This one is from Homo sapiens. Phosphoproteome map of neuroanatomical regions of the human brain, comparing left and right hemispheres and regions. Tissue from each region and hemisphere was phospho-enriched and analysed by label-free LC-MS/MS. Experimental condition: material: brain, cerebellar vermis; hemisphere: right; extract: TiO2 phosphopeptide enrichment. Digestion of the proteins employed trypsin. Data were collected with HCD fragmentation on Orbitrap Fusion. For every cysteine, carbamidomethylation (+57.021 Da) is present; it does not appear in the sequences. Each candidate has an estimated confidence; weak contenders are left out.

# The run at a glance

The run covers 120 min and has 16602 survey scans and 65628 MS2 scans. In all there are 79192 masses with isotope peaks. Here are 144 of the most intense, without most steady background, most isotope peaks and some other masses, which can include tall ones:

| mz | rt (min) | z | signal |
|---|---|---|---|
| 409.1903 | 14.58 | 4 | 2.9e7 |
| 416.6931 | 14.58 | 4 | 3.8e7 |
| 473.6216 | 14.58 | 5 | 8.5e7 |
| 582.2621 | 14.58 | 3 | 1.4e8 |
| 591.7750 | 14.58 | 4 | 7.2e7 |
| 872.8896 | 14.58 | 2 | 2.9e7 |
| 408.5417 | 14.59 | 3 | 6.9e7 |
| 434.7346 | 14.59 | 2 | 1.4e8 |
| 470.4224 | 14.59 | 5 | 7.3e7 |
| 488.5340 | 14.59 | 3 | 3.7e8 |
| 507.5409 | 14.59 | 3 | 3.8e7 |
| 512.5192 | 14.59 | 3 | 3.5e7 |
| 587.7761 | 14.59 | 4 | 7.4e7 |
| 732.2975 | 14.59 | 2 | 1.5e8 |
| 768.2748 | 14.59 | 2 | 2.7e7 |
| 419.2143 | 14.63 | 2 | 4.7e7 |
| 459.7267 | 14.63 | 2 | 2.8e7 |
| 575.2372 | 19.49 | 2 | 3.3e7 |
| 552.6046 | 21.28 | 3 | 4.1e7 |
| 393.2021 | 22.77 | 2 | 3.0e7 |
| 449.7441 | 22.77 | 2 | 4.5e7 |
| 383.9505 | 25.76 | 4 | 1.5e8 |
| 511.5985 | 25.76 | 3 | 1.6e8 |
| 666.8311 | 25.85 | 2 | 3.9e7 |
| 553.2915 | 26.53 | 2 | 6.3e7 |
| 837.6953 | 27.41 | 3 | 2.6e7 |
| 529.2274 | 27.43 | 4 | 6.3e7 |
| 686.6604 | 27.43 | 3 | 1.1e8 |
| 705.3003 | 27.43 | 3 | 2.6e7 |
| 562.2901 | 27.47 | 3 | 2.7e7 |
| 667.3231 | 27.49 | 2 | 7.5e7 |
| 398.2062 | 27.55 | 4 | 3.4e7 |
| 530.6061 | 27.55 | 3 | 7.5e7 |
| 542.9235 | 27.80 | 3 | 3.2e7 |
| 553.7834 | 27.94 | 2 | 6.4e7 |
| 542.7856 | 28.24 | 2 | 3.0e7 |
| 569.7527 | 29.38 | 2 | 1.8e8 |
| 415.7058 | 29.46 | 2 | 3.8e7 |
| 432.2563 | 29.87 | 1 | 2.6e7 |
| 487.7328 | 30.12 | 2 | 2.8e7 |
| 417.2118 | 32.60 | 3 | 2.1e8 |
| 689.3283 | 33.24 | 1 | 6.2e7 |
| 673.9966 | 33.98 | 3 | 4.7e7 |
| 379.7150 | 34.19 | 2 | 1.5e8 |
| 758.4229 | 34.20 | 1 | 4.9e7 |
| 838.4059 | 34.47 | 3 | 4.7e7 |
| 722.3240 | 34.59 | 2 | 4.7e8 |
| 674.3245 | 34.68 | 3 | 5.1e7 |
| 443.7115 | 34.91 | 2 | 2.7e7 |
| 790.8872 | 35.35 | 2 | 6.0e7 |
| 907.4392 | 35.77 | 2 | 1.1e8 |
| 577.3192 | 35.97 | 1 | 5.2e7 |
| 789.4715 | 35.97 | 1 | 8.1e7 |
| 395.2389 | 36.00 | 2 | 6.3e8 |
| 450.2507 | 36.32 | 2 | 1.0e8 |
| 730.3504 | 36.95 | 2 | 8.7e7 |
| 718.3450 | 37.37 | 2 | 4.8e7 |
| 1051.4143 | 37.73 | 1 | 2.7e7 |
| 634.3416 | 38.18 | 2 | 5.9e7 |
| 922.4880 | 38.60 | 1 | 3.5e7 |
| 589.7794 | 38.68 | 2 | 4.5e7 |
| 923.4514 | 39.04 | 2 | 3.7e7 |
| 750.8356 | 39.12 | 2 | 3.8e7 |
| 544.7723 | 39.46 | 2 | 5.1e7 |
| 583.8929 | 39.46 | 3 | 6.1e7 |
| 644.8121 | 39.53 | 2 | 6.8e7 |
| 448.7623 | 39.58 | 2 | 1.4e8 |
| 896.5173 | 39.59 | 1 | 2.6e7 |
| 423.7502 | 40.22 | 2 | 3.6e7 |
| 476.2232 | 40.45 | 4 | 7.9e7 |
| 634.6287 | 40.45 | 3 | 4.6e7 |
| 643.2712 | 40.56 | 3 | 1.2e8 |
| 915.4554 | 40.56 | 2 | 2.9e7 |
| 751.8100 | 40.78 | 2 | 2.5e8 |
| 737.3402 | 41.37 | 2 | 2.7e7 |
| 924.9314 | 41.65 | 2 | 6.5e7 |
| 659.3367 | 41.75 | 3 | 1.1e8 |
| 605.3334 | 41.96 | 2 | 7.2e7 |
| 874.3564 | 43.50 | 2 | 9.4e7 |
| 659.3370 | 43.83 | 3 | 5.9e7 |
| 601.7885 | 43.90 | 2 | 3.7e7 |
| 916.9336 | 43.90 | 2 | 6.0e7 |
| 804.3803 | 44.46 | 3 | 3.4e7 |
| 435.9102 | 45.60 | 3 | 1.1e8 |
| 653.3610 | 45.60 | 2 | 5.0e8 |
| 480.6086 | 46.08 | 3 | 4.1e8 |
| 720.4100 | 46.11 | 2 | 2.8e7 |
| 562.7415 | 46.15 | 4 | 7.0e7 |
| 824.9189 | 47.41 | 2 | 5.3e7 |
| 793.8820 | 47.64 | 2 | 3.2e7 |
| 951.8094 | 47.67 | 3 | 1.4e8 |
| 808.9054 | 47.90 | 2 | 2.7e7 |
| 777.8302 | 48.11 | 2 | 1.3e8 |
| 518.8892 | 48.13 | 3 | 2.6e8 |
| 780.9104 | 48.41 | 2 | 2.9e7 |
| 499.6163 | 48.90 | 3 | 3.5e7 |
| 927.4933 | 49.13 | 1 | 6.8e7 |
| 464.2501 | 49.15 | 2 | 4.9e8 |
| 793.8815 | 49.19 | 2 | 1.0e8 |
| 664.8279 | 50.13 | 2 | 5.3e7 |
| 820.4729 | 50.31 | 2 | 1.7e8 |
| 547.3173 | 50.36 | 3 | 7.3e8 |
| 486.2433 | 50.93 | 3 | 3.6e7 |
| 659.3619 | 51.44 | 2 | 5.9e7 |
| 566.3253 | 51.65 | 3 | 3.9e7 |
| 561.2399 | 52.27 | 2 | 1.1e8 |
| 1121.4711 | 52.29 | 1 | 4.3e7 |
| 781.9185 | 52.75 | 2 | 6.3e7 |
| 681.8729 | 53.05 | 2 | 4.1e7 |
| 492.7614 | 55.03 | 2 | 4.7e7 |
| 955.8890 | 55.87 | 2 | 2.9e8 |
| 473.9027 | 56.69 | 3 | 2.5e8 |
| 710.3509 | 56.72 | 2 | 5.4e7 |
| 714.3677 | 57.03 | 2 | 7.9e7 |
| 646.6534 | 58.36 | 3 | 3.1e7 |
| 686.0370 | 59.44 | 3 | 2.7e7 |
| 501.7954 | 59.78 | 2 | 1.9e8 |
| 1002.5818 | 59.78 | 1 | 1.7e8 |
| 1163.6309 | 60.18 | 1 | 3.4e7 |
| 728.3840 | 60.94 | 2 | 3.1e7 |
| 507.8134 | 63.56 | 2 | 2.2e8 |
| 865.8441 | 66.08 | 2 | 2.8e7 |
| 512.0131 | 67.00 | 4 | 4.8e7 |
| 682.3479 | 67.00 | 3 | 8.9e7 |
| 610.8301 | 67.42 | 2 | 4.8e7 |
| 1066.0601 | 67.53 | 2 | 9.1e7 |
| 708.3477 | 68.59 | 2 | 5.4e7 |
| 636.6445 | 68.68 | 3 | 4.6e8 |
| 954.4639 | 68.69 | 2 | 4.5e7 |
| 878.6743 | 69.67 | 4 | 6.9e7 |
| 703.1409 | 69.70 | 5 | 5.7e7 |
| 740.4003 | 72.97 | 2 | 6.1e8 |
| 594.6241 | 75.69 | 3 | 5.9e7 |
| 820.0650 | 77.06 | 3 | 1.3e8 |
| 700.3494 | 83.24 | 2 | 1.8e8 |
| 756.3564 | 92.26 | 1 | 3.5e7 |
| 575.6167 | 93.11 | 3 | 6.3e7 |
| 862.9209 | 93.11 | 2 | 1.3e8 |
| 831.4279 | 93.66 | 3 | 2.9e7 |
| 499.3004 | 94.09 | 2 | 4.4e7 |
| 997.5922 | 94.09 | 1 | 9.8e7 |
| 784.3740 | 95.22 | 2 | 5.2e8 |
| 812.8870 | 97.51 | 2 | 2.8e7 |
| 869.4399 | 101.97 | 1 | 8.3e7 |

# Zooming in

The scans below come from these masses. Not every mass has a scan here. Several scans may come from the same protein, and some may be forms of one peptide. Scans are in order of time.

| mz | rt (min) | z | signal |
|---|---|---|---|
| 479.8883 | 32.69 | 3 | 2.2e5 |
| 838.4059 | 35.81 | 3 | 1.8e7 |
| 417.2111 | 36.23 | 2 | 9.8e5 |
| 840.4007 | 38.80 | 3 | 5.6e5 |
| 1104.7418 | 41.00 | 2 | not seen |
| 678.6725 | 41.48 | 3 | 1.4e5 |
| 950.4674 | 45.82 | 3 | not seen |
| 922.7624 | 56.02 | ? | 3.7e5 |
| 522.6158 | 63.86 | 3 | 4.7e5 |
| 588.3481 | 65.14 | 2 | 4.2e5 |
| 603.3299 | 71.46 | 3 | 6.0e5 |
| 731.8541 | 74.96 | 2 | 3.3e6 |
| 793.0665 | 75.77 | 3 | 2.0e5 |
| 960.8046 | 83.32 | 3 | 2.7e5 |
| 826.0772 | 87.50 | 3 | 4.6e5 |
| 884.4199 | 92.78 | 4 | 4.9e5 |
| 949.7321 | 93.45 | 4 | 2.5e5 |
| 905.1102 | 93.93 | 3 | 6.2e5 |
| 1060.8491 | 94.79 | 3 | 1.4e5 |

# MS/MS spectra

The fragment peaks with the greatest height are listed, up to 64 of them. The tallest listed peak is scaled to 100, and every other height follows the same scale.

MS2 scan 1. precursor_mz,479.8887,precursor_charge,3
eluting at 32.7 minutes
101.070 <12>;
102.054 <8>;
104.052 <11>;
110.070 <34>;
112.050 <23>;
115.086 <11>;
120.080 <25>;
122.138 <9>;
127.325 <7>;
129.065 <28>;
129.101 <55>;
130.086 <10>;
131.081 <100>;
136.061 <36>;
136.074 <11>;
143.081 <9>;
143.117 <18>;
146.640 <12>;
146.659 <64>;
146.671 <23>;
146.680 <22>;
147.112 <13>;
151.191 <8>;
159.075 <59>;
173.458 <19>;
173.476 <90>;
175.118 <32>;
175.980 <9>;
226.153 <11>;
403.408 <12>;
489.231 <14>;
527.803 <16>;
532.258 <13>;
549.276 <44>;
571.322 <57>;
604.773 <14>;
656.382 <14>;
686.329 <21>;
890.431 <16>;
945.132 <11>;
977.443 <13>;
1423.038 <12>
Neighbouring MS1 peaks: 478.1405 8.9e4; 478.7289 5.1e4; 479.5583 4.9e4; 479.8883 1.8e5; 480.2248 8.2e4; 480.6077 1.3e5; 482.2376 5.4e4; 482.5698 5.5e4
Best candidate: SAAGSSSGFHSWTR
Match confidence: very strong, 99%
Close rivals: none
Fragment ions:
110.070  imm H
120.080  imm F
131.081  a2
159.075  b2
175.118  y1
489.231  y8++
549.276  y4
604.773  y11++
686.329  y5
890.431  y7

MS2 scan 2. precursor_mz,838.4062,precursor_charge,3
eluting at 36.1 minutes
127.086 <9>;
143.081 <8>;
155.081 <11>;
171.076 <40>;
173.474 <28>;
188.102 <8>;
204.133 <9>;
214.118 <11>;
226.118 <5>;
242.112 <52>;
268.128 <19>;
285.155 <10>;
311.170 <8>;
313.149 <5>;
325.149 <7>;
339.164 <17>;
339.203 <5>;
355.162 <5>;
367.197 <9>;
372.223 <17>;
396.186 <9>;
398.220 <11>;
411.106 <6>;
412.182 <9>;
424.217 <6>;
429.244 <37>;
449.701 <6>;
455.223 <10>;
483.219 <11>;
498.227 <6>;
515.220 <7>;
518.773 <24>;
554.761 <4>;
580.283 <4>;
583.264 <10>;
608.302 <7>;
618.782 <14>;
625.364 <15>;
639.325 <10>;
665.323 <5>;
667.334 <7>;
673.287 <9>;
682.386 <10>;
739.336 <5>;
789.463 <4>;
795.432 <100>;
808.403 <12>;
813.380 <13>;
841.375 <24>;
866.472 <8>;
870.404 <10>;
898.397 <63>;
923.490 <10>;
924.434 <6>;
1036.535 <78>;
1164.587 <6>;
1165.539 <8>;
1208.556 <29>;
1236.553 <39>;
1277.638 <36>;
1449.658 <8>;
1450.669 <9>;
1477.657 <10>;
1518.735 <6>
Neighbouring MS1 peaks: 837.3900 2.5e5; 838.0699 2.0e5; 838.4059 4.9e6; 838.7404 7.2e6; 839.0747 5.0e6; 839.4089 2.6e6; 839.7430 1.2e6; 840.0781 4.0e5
Best candidate: TKCFEMTIPQFQNFYRQFK
Match confidence: very weak, 35%
Close rivals: none
Fragment ions:
449.701  b7++
554.761  b9++
618.782  b10++
639.325  y9++
813.380  b13++
898.397  b7
1236.553  b10
1277.638  y9

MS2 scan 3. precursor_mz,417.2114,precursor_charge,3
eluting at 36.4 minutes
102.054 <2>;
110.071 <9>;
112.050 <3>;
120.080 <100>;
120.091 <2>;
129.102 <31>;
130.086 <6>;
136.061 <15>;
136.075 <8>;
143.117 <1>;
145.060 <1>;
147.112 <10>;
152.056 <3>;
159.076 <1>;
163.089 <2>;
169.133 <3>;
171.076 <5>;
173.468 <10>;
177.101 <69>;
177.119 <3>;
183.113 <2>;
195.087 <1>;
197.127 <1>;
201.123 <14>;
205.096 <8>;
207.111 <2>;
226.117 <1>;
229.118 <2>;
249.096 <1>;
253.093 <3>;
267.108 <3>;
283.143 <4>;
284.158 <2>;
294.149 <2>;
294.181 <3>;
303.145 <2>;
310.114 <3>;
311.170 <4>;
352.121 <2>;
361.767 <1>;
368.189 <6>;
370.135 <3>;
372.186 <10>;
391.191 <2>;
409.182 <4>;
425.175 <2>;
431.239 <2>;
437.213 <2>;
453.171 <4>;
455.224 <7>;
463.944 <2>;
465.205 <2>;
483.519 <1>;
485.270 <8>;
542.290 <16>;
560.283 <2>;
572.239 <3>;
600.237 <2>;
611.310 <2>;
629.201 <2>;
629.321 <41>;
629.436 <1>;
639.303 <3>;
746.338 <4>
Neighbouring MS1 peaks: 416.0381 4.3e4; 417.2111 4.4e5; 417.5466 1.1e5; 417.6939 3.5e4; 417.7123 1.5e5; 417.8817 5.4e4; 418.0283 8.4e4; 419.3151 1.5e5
Best candidate: FKDLGEEHFK
Match confidence: moderate, 75%
Close rivals: none
Fragment ions:
102.054  imm E
110.071  imm H
120.080  imm F
129.102  y1-H2O
130.086  y1-NH3
147.112  y1
294.181  y2
368.189  y9+++
391.191  b3
431.239  y3
453.171  int(GEEH)
560.283  y4
746.338  y6

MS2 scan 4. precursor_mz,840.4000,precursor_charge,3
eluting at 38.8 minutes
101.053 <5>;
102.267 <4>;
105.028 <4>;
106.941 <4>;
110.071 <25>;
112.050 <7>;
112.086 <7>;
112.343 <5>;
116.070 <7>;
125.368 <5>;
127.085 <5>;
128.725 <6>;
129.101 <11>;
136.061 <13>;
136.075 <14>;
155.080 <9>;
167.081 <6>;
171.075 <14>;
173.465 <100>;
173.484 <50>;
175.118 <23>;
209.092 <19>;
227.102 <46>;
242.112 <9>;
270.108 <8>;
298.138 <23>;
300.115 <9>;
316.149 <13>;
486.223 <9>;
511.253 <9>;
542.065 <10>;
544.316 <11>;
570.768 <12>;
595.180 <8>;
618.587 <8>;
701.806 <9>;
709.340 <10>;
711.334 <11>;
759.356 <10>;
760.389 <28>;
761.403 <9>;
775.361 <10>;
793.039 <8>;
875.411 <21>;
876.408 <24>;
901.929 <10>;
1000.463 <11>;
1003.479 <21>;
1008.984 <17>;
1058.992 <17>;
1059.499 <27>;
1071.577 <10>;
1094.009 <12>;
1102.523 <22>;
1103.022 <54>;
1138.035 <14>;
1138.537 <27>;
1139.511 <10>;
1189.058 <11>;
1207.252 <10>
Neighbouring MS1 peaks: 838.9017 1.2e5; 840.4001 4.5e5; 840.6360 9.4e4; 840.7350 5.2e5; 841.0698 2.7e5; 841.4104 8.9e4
Best candidate: (ac)-TTASTSQVRQNYHQDSEAAINR
Match confidence: strong, 90%
Close rivals: none
Fragment ions:
110.071  imm H
112.086  imm R-NH3
116.070  a1
136.075  imm Y
175.118  y1
227.102  b2-H2O
298.138  b3-H2O
316.149  b3
486.223  b5-H2O
544.316  y5
570.768  y10++
709.340  y12++
760.389  y7
875.411  y8
876.408  y8 M+1
1003.479  y9
1058.992  y18++
1059.499  y18++ M+1
1094.009  y19-NH3++
1102.523  y19++
1103.022  y19++ M+1
1138.035  y20++
1138.537  y20++ M+1

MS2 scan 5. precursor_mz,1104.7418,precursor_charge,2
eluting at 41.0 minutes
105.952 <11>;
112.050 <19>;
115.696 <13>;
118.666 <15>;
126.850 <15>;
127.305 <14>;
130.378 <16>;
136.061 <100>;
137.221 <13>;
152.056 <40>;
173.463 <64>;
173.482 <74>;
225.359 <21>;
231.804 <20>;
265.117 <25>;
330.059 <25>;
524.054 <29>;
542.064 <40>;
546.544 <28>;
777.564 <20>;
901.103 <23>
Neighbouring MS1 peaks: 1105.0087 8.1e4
Best candidate: not identified

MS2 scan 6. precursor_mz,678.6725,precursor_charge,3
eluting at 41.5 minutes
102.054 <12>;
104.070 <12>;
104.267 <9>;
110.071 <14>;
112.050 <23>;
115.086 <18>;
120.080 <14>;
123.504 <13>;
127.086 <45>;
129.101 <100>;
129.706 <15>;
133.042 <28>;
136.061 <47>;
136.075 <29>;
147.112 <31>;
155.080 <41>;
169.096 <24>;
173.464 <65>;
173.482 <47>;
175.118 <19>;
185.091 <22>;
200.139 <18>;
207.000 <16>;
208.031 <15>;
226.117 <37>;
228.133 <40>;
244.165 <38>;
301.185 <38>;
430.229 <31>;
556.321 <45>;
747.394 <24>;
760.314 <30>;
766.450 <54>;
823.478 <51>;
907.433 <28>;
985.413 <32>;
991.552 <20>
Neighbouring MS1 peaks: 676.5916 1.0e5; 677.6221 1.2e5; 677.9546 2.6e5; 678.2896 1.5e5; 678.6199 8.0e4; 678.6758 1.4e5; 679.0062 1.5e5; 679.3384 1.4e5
Best candidate: unassigned

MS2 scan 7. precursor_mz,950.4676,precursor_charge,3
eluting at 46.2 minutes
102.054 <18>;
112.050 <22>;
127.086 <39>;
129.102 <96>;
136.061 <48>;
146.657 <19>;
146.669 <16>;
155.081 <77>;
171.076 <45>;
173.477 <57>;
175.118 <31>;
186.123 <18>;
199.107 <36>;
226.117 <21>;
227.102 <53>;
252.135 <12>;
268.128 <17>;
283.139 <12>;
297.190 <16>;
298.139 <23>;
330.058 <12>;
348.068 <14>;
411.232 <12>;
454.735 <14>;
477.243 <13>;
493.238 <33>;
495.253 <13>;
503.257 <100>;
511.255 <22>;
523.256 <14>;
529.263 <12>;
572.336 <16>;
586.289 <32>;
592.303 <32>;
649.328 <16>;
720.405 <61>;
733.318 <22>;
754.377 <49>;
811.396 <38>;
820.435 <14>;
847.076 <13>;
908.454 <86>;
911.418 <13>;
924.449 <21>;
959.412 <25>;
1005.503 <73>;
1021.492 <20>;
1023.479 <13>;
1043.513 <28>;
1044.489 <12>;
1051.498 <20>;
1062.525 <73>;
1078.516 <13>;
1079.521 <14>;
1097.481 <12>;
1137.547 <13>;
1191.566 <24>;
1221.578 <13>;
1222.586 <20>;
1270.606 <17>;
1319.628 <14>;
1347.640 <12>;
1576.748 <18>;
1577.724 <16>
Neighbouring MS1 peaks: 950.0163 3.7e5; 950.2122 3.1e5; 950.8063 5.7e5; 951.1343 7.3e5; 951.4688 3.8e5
Best candidate: GPPGTTPVAASPSRASSSPGRGGSSEPGSPR with an M+1 precursor
Match confidence: weak, 55%
Close rivals: none
Fragment ions:
102.054  imm E
127.086  a2
155.081  b2
175.118  y1
252.135  b3
493.238  b6-H2O
511.255  b6
586.289  int(PSRASS)
908.454  y19++
1062.525  y23-H2O++
1222.586  y13-H2O
1270.606  y27++
1347.640  y29++

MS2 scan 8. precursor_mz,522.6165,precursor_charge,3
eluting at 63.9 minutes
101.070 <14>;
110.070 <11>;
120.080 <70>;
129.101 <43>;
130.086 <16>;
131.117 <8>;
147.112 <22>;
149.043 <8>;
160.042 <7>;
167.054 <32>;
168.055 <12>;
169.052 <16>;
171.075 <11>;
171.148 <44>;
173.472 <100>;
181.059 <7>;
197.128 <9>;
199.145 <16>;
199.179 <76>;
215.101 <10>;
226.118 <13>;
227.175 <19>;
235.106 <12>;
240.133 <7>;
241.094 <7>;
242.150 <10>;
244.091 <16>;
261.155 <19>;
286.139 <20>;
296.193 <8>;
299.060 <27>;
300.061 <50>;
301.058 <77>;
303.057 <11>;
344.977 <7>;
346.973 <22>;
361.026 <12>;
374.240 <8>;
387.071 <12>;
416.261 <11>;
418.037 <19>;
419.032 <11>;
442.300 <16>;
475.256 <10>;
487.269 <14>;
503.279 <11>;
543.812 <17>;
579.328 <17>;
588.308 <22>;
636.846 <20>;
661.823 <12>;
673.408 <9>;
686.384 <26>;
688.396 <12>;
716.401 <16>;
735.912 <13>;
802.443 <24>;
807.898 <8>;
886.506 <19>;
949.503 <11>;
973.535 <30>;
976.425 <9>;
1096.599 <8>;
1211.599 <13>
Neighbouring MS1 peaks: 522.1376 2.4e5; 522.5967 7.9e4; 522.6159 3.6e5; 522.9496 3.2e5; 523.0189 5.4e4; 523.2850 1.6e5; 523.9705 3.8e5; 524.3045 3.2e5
Best candidate: LLQDFFNGKELNK
Match confidence: very strong, 99%
Close rivals: none
Fragment ions:
101.070  imm Q
120.080  imm F
129.101  y1-H2O
130.086  y1-NH3
147.112  y1
199.179  a2
227.175  b2
261.155  y2
374.240  y3
475.256  y8++
503.279  y4
661.823  y11-NH3++
688.396  y6
802.443  y7
949.503  y8
1211.599  y10

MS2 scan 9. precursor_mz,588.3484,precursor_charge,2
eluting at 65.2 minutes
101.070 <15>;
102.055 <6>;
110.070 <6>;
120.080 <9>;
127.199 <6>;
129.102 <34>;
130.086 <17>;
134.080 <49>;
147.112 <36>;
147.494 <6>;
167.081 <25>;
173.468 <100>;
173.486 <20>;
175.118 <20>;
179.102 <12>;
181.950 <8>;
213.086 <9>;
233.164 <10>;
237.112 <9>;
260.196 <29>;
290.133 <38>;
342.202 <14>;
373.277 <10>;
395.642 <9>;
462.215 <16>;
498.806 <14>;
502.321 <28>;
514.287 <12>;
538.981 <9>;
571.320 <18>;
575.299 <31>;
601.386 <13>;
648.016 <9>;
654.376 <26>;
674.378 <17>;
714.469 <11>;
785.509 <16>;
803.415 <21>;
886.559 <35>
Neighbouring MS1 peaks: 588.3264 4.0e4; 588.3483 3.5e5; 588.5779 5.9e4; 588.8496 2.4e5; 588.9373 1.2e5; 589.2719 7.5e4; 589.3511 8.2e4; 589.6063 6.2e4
Best candidate: (pyro)-QRLHGVELLK
Match confidence: very strong, 98%
Close rivals: none
Fragment ions:
101.070  imm Q
102.055  imm E
110.070  imm H
129.102  y1-H2O
130.086  y1-NH3
147.112  y1
260.196  y2
342.202  int(VEL)
373.277  y3
502.321  y4
575.299  b5
601.386  y5
674.378  b6
803.415  b7

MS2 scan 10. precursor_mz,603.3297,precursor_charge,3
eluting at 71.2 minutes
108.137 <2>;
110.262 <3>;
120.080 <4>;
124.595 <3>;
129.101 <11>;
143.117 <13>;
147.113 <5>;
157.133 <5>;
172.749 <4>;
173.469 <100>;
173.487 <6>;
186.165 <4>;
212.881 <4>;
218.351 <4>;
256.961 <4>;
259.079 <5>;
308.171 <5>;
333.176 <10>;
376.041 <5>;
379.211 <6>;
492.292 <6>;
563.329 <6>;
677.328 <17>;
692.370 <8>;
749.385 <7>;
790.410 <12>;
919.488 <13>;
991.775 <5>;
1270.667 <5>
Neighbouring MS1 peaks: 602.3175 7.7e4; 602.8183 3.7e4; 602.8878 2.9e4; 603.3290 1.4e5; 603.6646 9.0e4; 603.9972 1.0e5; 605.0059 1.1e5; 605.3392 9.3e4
Best candidate: VAHALAEGLGVIACIGEK
Match confidence: very strong, 99%
Close rivals: none
Fragment ions:
129.101  y1-H2O
143.117  a2
147.113  y1
308.171  b3
333.176  y3
379.211  b4
492.292  b5
563.329  b6
677.328  y6
692.370  b7
749.385  b8
790.410  y7
919.488  b10

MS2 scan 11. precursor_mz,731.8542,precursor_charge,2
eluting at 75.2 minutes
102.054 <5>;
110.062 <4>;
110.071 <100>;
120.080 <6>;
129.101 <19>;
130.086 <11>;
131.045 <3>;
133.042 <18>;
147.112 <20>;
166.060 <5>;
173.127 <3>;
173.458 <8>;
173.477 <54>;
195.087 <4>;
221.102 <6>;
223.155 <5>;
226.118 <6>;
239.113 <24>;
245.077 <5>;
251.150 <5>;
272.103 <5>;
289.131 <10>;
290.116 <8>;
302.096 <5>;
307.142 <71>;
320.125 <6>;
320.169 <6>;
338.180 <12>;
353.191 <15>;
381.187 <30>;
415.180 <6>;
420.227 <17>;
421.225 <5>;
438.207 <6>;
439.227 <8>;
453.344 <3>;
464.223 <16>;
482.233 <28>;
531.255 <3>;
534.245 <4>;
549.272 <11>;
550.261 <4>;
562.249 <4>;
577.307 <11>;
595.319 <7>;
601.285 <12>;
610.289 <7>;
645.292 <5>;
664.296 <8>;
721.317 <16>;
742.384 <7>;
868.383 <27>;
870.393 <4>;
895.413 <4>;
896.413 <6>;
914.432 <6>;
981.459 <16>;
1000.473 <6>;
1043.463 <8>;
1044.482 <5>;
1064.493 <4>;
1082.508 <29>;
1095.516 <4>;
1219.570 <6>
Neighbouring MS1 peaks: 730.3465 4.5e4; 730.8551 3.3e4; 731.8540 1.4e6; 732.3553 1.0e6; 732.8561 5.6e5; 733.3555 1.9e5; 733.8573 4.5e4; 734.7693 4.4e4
Best candidate: THTGEKPYECIK
Match confidence: moderate, 80%
Close rivals: THTGEKPYEICK (very weak, 10%)
The peaks leave doubt about the order of one residue pair.
Fragment ions, assuming the first:
102.054  imm E
110.071  imm H
129.101  y1-H2O
130.086  y1-NH3
133.042  imm C(cam)
147.112  y1
221.102  b2-H2O
239.113  b2
420.227  y3
531.255  y4-H2O
549.272  y4
896.413  b8-H2O
914.432  b8

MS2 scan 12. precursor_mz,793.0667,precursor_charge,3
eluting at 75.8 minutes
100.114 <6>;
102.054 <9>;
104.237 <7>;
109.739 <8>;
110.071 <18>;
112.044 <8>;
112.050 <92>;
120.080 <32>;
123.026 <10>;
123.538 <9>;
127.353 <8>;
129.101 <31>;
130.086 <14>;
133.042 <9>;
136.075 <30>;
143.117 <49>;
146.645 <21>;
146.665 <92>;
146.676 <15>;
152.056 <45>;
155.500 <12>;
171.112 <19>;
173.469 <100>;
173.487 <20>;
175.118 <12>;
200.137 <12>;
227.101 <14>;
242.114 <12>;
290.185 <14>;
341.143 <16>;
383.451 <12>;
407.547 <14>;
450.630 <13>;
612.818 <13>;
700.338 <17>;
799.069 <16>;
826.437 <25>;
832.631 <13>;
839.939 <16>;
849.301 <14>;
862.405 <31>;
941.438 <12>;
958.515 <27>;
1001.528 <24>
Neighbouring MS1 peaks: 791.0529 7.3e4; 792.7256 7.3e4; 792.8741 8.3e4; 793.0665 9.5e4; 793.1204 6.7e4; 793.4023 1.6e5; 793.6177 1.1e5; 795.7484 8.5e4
Best candidate: not identified

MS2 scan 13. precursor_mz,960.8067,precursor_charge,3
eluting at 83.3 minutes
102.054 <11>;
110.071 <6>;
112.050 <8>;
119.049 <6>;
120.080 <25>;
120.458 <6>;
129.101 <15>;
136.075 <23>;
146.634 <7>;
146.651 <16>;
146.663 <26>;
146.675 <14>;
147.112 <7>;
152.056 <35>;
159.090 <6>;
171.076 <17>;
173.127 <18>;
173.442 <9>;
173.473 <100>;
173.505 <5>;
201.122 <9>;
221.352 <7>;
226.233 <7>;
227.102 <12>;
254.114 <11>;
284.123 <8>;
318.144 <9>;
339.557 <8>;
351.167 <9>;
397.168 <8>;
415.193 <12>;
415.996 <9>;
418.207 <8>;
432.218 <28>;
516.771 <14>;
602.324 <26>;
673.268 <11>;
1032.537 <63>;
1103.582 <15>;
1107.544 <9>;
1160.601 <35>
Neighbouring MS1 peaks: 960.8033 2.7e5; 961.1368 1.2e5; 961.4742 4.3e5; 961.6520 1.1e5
Best candidate: no confident match

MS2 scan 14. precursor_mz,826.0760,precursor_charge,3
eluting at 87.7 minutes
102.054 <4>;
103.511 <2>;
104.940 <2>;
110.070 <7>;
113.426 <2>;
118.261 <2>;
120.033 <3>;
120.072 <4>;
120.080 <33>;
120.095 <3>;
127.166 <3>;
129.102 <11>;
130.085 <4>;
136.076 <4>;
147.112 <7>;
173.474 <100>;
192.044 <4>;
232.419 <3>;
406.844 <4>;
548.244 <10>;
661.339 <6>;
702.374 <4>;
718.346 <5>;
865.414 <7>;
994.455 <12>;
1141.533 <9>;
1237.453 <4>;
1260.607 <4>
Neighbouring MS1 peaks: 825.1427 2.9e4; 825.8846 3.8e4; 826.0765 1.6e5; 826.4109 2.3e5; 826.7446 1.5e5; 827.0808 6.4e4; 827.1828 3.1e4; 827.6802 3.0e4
Best candidate: (pyro)-QLADHLGFEFFEASAKDNINVK
Match confidence: strong, 90%
Close rivals: none
Fragment ions:
102.054  imm E
110.070  imm H
120.080  imm F
129.102  y1-H2O
130.085  y1-NH3
147.112  y1
548.244  b5
661.339  b6
702.374  y6
718.346  b7
865.414  b8
994.455  b9
1141.533  b10

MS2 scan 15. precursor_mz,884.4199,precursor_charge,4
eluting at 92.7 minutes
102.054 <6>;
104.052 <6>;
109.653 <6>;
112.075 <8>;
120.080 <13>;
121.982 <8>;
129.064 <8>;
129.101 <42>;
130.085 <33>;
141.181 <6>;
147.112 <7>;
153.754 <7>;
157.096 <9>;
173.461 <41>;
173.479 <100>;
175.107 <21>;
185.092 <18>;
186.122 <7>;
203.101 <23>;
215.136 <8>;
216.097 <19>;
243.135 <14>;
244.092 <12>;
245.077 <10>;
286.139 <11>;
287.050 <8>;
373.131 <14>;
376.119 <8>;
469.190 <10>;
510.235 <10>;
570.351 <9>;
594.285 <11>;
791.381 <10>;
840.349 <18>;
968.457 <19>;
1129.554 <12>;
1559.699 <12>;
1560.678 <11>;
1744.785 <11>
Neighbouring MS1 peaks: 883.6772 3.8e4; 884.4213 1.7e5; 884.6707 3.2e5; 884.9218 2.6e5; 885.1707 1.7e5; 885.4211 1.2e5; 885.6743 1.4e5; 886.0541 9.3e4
Best candidate: TTTNEELEDMLESGKLAIFTDDIKMDSQMTK
Match confidence: weak, 60%
Close rivals: none
Fragment ions:
102.054  imm E
104.052  imm M
120.080  imm F
129.101  y1-H2O
130.085  y1-NH3
147.112  y1
175.107  a2
185.092  b2-H2O
203.101  b2
286.139  b3-H2O
373.131  int(NEE)
594.285  y5
840.349  y7
968.457  y8
1129.554  y20++
1559.699  y13

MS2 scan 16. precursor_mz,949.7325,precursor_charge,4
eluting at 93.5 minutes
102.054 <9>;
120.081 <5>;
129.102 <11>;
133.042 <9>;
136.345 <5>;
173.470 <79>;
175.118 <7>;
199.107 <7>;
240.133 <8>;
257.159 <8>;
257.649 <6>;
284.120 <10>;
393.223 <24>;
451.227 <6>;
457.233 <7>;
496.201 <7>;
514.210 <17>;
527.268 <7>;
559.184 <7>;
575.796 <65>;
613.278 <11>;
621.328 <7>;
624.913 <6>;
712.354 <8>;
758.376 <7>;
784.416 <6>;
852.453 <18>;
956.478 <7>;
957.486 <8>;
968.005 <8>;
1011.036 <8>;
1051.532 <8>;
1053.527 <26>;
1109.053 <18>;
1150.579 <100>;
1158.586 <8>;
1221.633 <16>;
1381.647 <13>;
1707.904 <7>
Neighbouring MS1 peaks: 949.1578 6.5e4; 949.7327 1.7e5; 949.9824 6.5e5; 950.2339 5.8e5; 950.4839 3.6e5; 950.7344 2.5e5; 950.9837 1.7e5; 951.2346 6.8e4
Best candidate: KQS(ph)LGELIGTLNAAKVPADTEVVCAPPTAYIDFAR
Match confidence: moderate, 65%
Close rivals: KQSLGELIGT(ph)LNAAKVPADTEVVCAPPTAYIDFAR (very weak, 20%)
The doubt is over which residue is modified.
Fragment ions, assuming the first:
102.054  imm E
120.081  imm F
133.042  imm C(cam)
175.118  y1
199.107  int(PT)
240.133  b2-NH3
257.159  b2
284.120  int(PAD)
393.223  y3
514.210  int(PADTE)
527.268  y9++
575.796  y10++
613.278  int(PADTEV)
621.328  y5
852.453  b16++
956.478  y8
957.486  y8 M+1
1053.527  y9
1109.053  b21++
1150.579  y10
1158.586  b22++
1381.647  y12

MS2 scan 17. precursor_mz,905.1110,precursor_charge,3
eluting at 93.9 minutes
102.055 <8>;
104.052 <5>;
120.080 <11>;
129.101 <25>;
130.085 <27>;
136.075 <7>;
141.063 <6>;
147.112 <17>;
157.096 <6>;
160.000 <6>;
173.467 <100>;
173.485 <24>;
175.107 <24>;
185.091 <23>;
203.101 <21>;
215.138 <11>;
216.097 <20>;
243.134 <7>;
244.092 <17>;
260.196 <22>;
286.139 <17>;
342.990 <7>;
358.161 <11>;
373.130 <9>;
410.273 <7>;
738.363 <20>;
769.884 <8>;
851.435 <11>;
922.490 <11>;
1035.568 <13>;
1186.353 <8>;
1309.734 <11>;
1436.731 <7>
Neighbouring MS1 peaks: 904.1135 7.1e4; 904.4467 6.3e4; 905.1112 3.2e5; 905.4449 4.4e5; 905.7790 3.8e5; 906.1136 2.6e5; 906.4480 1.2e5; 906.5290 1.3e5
Best candidate: TTTNEELEDMLESGKLAIFTDDIK
Match confidence: strong, 90%
Close rivals: none
Fragment ions:
102.055  imm E
104.052  imm M
120.080  imm F
129.101  y1-H2O
130.085  y1-NH3
147.112  y1
175.107  a2
185.091  b2-H2O
203.101  b2
215.138  int(EL-CO)
216.097  int(TN)
243.134  int(EL)
244.092  int(NE)
260.196  y2
286.139  b3-H2O
358.161  int(LED)
373.130  int(NEE)
738.363  y6
922.490  y8
1035.568  y9

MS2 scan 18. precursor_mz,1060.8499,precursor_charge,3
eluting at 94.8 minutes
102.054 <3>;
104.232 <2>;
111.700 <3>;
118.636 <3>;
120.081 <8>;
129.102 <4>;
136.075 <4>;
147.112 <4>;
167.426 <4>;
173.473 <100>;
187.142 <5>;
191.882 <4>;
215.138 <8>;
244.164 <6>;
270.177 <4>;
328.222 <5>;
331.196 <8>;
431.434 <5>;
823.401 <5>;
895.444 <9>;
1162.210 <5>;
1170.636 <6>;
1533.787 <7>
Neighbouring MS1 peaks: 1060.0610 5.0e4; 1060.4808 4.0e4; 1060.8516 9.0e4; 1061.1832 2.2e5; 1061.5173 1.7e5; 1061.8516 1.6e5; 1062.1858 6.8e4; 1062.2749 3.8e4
Best candidate: TLLIDRDLTEFSELEYSEMGSSFSVSPK
Match confidence: strong, 90%
Close rivals: none
Fragment ions:
102.054  imm E
120.081  imm F
129.102  y1-H2O
136.075  imm Y
147.112  y1
187.142  a2
215.138  b2
244.164  y2
328.222  b3
331.196  y3
895.444  y9
1170.636  b10
1533.787  b13

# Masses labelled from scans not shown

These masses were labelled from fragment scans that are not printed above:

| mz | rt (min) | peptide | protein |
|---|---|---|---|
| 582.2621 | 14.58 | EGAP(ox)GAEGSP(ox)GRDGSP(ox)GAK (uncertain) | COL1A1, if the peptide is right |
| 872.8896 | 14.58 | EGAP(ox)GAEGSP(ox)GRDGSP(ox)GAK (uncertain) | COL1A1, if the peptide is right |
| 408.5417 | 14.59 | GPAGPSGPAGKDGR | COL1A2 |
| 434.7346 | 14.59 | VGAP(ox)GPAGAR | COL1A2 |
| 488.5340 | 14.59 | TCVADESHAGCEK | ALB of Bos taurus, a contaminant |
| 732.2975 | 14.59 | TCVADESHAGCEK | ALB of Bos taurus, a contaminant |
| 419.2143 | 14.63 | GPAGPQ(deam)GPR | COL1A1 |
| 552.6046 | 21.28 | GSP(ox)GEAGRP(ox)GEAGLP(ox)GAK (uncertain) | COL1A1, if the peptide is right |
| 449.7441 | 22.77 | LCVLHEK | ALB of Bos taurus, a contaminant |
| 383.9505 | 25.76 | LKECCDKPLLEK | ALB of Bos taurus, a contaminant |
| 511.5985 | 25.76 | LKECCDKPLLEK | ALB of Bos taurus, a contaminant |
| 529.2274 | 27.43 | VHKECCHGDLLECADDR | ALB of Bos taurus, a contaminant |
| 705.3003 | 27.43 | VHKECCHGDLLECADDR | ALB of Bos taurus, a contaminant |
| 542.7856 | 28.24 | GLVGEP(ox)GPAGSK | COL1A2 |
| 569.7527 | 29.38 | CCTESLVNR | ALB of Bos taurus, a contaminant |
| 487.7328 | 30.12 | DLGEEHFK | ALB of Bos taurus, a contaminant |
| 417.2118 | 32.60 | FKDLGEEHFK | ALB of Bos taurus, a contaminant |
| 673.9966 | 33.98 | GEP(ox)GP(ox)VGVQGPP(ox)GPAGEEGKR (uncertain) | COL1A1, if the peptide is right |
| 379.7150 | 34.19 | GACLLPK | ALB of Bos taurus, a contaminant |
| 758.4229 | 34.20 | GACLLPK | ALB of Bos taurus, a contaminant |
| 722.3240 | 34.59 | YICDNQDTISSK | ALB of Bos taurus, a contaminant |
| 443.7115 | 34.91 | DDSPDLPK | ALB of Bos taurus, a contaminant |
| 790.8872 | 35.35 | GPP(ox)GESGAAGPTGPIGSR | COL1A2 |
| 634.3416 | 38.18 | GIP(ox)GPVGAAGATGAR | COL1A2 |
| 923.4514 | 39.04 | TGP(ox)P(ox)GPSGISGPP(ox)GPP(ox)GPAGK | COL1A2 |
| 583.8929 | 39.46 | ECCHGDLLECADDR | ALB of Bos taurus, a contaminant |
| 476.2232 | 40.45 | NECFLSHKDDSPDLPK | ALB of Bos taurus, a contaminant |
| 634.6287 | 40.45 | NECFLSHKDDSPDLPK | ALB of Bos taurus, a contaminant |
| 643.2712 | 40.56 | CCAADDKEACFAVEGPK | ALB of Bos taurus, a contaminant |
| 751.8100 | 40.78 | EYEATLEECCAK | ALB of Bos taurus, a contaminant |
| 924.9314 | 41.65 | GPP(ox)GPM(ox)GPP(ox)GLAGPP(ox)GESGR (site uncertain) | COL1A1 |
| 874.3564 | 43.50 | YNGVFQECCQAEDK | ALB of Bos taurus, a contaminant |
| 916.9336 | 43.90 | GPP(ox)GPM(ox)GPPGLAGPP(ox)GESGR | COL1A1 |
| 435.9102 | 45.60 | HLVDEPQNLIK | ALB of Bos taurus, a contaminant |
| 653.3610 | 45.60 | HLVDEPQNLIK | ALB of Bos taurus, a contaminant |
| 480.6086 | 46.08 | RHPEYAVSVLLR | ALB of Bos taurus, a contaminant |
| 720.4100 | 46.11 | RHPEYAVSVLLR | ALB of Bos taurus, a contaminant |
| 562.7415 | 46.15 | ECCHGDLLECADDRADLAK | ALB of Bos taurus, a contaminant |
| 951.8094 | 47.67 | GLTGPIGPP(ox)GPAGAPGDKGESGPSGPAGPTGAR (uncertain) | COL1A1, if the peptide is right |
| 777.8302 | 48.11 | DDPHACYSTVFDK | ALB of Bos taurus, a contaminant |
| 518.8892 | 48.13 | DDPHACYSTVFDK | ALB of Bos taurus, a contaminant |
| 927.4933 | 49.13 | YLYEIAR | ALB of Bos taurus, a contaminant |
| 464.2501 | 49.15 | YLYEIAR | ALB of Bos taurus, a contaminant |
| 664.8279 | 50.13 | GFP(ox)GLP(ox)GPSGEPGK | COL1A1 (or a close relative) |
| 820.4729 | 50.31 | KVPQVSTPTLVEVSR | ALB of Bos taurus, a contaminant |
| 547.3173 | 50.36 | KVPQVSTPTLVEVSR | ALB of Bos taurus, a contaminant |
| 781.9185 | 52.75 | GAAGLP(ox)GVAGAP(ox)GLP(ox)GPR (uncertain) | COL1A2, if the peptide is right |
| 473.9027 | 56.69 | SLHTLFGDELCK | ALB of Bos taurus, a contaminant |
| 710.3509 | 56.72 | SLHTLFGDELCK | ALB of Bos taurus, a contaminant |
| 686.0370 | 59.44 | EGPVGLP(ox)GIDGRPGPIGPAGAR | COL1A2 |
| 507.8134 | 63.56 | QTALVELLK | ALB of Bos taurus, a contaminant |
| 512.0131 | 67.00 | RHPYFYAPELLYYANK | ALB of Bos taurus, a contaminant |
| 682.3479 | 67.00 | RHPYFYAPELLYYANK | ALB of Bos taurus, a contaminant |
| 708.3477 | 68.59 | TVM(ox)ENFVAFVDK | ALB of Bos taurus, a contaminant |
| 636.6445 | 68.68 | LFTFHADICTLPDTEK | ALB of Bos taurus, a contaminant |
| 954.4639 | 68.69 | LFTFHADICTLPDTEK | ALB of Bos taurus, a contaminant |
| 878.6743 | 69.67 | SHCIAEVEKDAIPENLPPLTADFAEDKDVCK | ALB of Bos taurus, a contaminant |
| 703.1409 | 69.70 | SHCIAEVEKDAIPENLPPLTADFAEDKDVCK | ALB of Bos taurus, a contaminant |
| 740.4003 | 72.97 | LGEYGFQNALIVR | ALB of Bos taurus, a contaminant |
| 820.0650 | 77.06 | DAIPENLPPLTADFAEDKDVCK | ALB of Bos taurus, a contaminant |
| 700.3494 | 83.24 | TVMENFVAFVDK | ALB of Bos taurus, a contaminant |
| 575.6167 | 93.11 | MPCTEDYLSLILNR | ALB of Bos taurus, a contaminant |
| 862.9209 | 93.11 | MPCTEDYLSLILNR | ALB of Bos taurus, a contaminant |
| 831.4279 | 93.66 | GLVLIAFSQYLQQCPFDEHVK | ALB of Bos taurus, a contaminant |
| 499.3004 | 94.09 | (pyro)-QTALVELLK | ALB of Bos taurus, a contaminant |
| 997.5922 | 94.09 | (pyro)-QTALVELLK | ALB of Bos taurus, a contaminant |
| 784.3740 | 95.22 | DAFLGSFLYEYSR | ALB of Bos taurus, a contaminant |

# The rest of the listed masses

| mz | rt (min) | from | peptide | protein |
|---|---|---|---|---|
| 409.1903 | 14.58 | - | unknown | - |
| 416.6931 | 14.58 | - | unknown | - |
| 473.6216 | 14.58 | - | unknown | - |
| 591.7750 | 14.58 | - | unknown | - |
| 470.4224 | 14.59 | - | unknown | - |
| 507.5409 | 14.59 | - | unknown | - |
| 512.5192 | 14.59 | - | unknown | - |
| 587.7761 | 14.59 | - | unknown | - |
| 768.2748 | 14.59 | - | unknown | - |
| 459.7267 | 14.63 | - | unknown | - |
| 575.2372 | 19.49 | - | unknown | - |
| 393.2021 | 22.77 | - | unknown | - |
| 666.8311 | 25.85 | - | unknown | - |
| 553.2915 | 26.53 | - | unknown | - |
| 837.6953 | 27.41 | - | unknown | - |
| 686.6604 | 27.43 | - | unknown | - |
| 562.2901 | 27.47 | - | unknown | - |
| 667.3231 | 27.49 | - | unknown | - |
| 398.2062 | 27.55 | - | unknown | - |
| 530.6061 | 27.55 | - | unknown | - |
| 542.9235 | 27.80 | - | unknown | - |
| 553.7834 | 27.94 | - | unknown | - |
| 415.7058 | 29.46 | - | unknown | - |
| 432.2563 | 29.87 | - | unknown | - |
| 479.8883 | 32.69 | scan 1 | SAAGSSSGFHSWTR | NEFH |
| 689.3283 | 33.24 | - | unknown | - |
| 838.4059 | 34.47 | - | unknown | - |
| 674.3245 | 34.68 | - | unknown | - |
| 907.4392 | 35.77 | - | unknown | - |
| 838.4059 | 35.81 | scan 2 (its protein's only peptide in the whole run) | TKCFEMTIPQFQNFYRQFK (only a guess) | COMMD6, if the peptide is right (rests on one peptide) |
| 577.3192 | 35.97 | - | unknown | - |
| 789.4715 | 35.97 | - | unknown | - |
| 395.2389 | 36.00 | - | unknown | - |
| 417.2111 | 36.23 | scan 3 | FKDLGEEHFK (uncertain) | ALB of Bos taurus, a contaminant, if the peptide is right |
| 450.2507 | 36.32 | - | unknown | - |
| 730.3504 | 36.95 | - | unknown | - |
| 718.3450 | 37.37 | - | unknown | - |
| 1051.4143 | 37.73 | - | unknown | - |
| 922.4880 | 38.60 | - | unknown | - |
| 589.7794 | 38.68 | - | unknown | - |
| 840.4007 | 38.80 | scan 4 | (ac)-TTASTSQVRQNYHQDSEAAINR | FTH1 |
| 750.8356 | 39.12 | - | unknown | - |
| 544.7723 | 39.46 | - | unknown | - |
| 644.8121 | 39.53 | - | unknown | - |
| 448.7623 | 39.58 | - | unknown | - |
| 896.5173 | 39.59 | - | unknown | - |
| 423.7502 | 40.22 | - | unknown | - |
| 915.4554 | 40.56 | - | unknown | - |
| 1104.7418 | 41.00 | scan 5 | unknown | - |
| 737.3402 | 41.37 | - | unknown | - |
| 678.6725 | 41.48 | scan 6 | unknown | - |
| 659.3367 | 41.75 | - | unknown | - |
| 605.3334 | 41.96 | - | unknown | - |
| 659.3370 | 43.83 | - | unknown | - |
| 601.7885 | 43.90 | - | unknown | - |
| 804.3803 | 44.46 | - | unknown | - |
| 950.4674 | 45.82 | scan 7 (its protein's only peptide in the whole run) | GPPGTTPVAASPSRASSSPGRGGSSEPGSPR with an M+1 precursor (uncertain) | ASCL2, if the peptide is right (rests on one peptide) |
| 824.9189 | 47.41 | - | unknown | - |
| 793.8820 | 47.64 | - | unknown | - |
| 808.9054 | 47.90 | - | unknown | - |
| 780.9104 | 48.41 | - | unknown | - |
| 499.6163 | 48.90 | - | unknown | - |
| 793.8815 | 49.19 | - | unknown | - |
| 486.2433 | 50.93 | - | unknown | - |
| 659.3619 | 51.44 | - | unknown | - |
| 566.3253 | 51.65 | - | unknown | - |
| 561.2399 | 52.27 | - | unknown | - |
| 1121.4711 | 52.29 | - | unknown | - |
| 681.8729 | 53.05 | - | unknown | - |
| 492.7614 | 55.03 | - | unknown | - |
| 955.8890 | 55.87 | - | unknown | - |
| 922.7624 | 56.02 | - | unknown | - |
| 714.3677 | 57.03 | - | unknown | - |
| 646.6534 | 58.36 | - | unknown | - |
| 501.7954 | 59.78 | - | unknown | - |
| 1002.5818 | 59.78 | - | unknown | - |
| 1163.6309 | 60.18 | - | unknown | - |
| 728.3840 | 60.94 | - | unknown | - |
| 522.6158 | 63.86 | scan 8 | LLQDFFNGKELNK | HSPA8 (or a close relative) |
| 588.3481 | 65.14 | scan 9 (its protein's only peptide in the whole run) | (pyro)-QRLHGVELLK | TRPM7 (rests on one peptide) |
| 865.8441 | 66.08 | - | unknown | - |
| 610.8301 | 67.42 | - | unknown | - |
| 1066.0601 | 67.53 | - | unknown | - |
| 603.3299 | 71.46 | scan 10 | VAHALAEGLGVIACIGEK | TPI1 |
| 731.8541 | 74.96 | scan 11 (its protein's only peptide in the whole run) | THTGEKPYECIK (uncertain) | ZNF670, if the peptide is right (rests on one peptide) |
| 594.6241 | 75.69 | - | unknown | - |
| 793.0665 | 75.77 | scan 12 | unknown | - |
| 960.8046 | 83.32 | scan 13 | unknown | - |
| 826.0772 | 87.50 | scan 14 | (pyro)-QLADHLGFEFFEASAKDNINVK | RAB3A |
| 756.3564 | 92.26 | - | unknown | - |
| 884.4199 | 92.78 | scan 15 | TTTNEELEDMLESGKLAIFTDDIKMDSQMTK (uncertain) | STX1B, if the peptide is right |
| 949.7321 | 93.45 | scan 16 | KQS(ph)LGELIGTLNAAKVPADTEVVCAPPTAYIDFAR (uncertain) | TPI1, if the peptide is right |
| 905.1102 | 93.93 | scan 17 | TTTNEELEDMLESGKLAIFTDDIK | STX1B |
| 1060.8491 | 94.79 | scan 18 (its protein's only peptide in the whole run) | TLLIDRDLTEFSELEYSEMGSSFSVSPK | RTN4 (rests on one peptide) |
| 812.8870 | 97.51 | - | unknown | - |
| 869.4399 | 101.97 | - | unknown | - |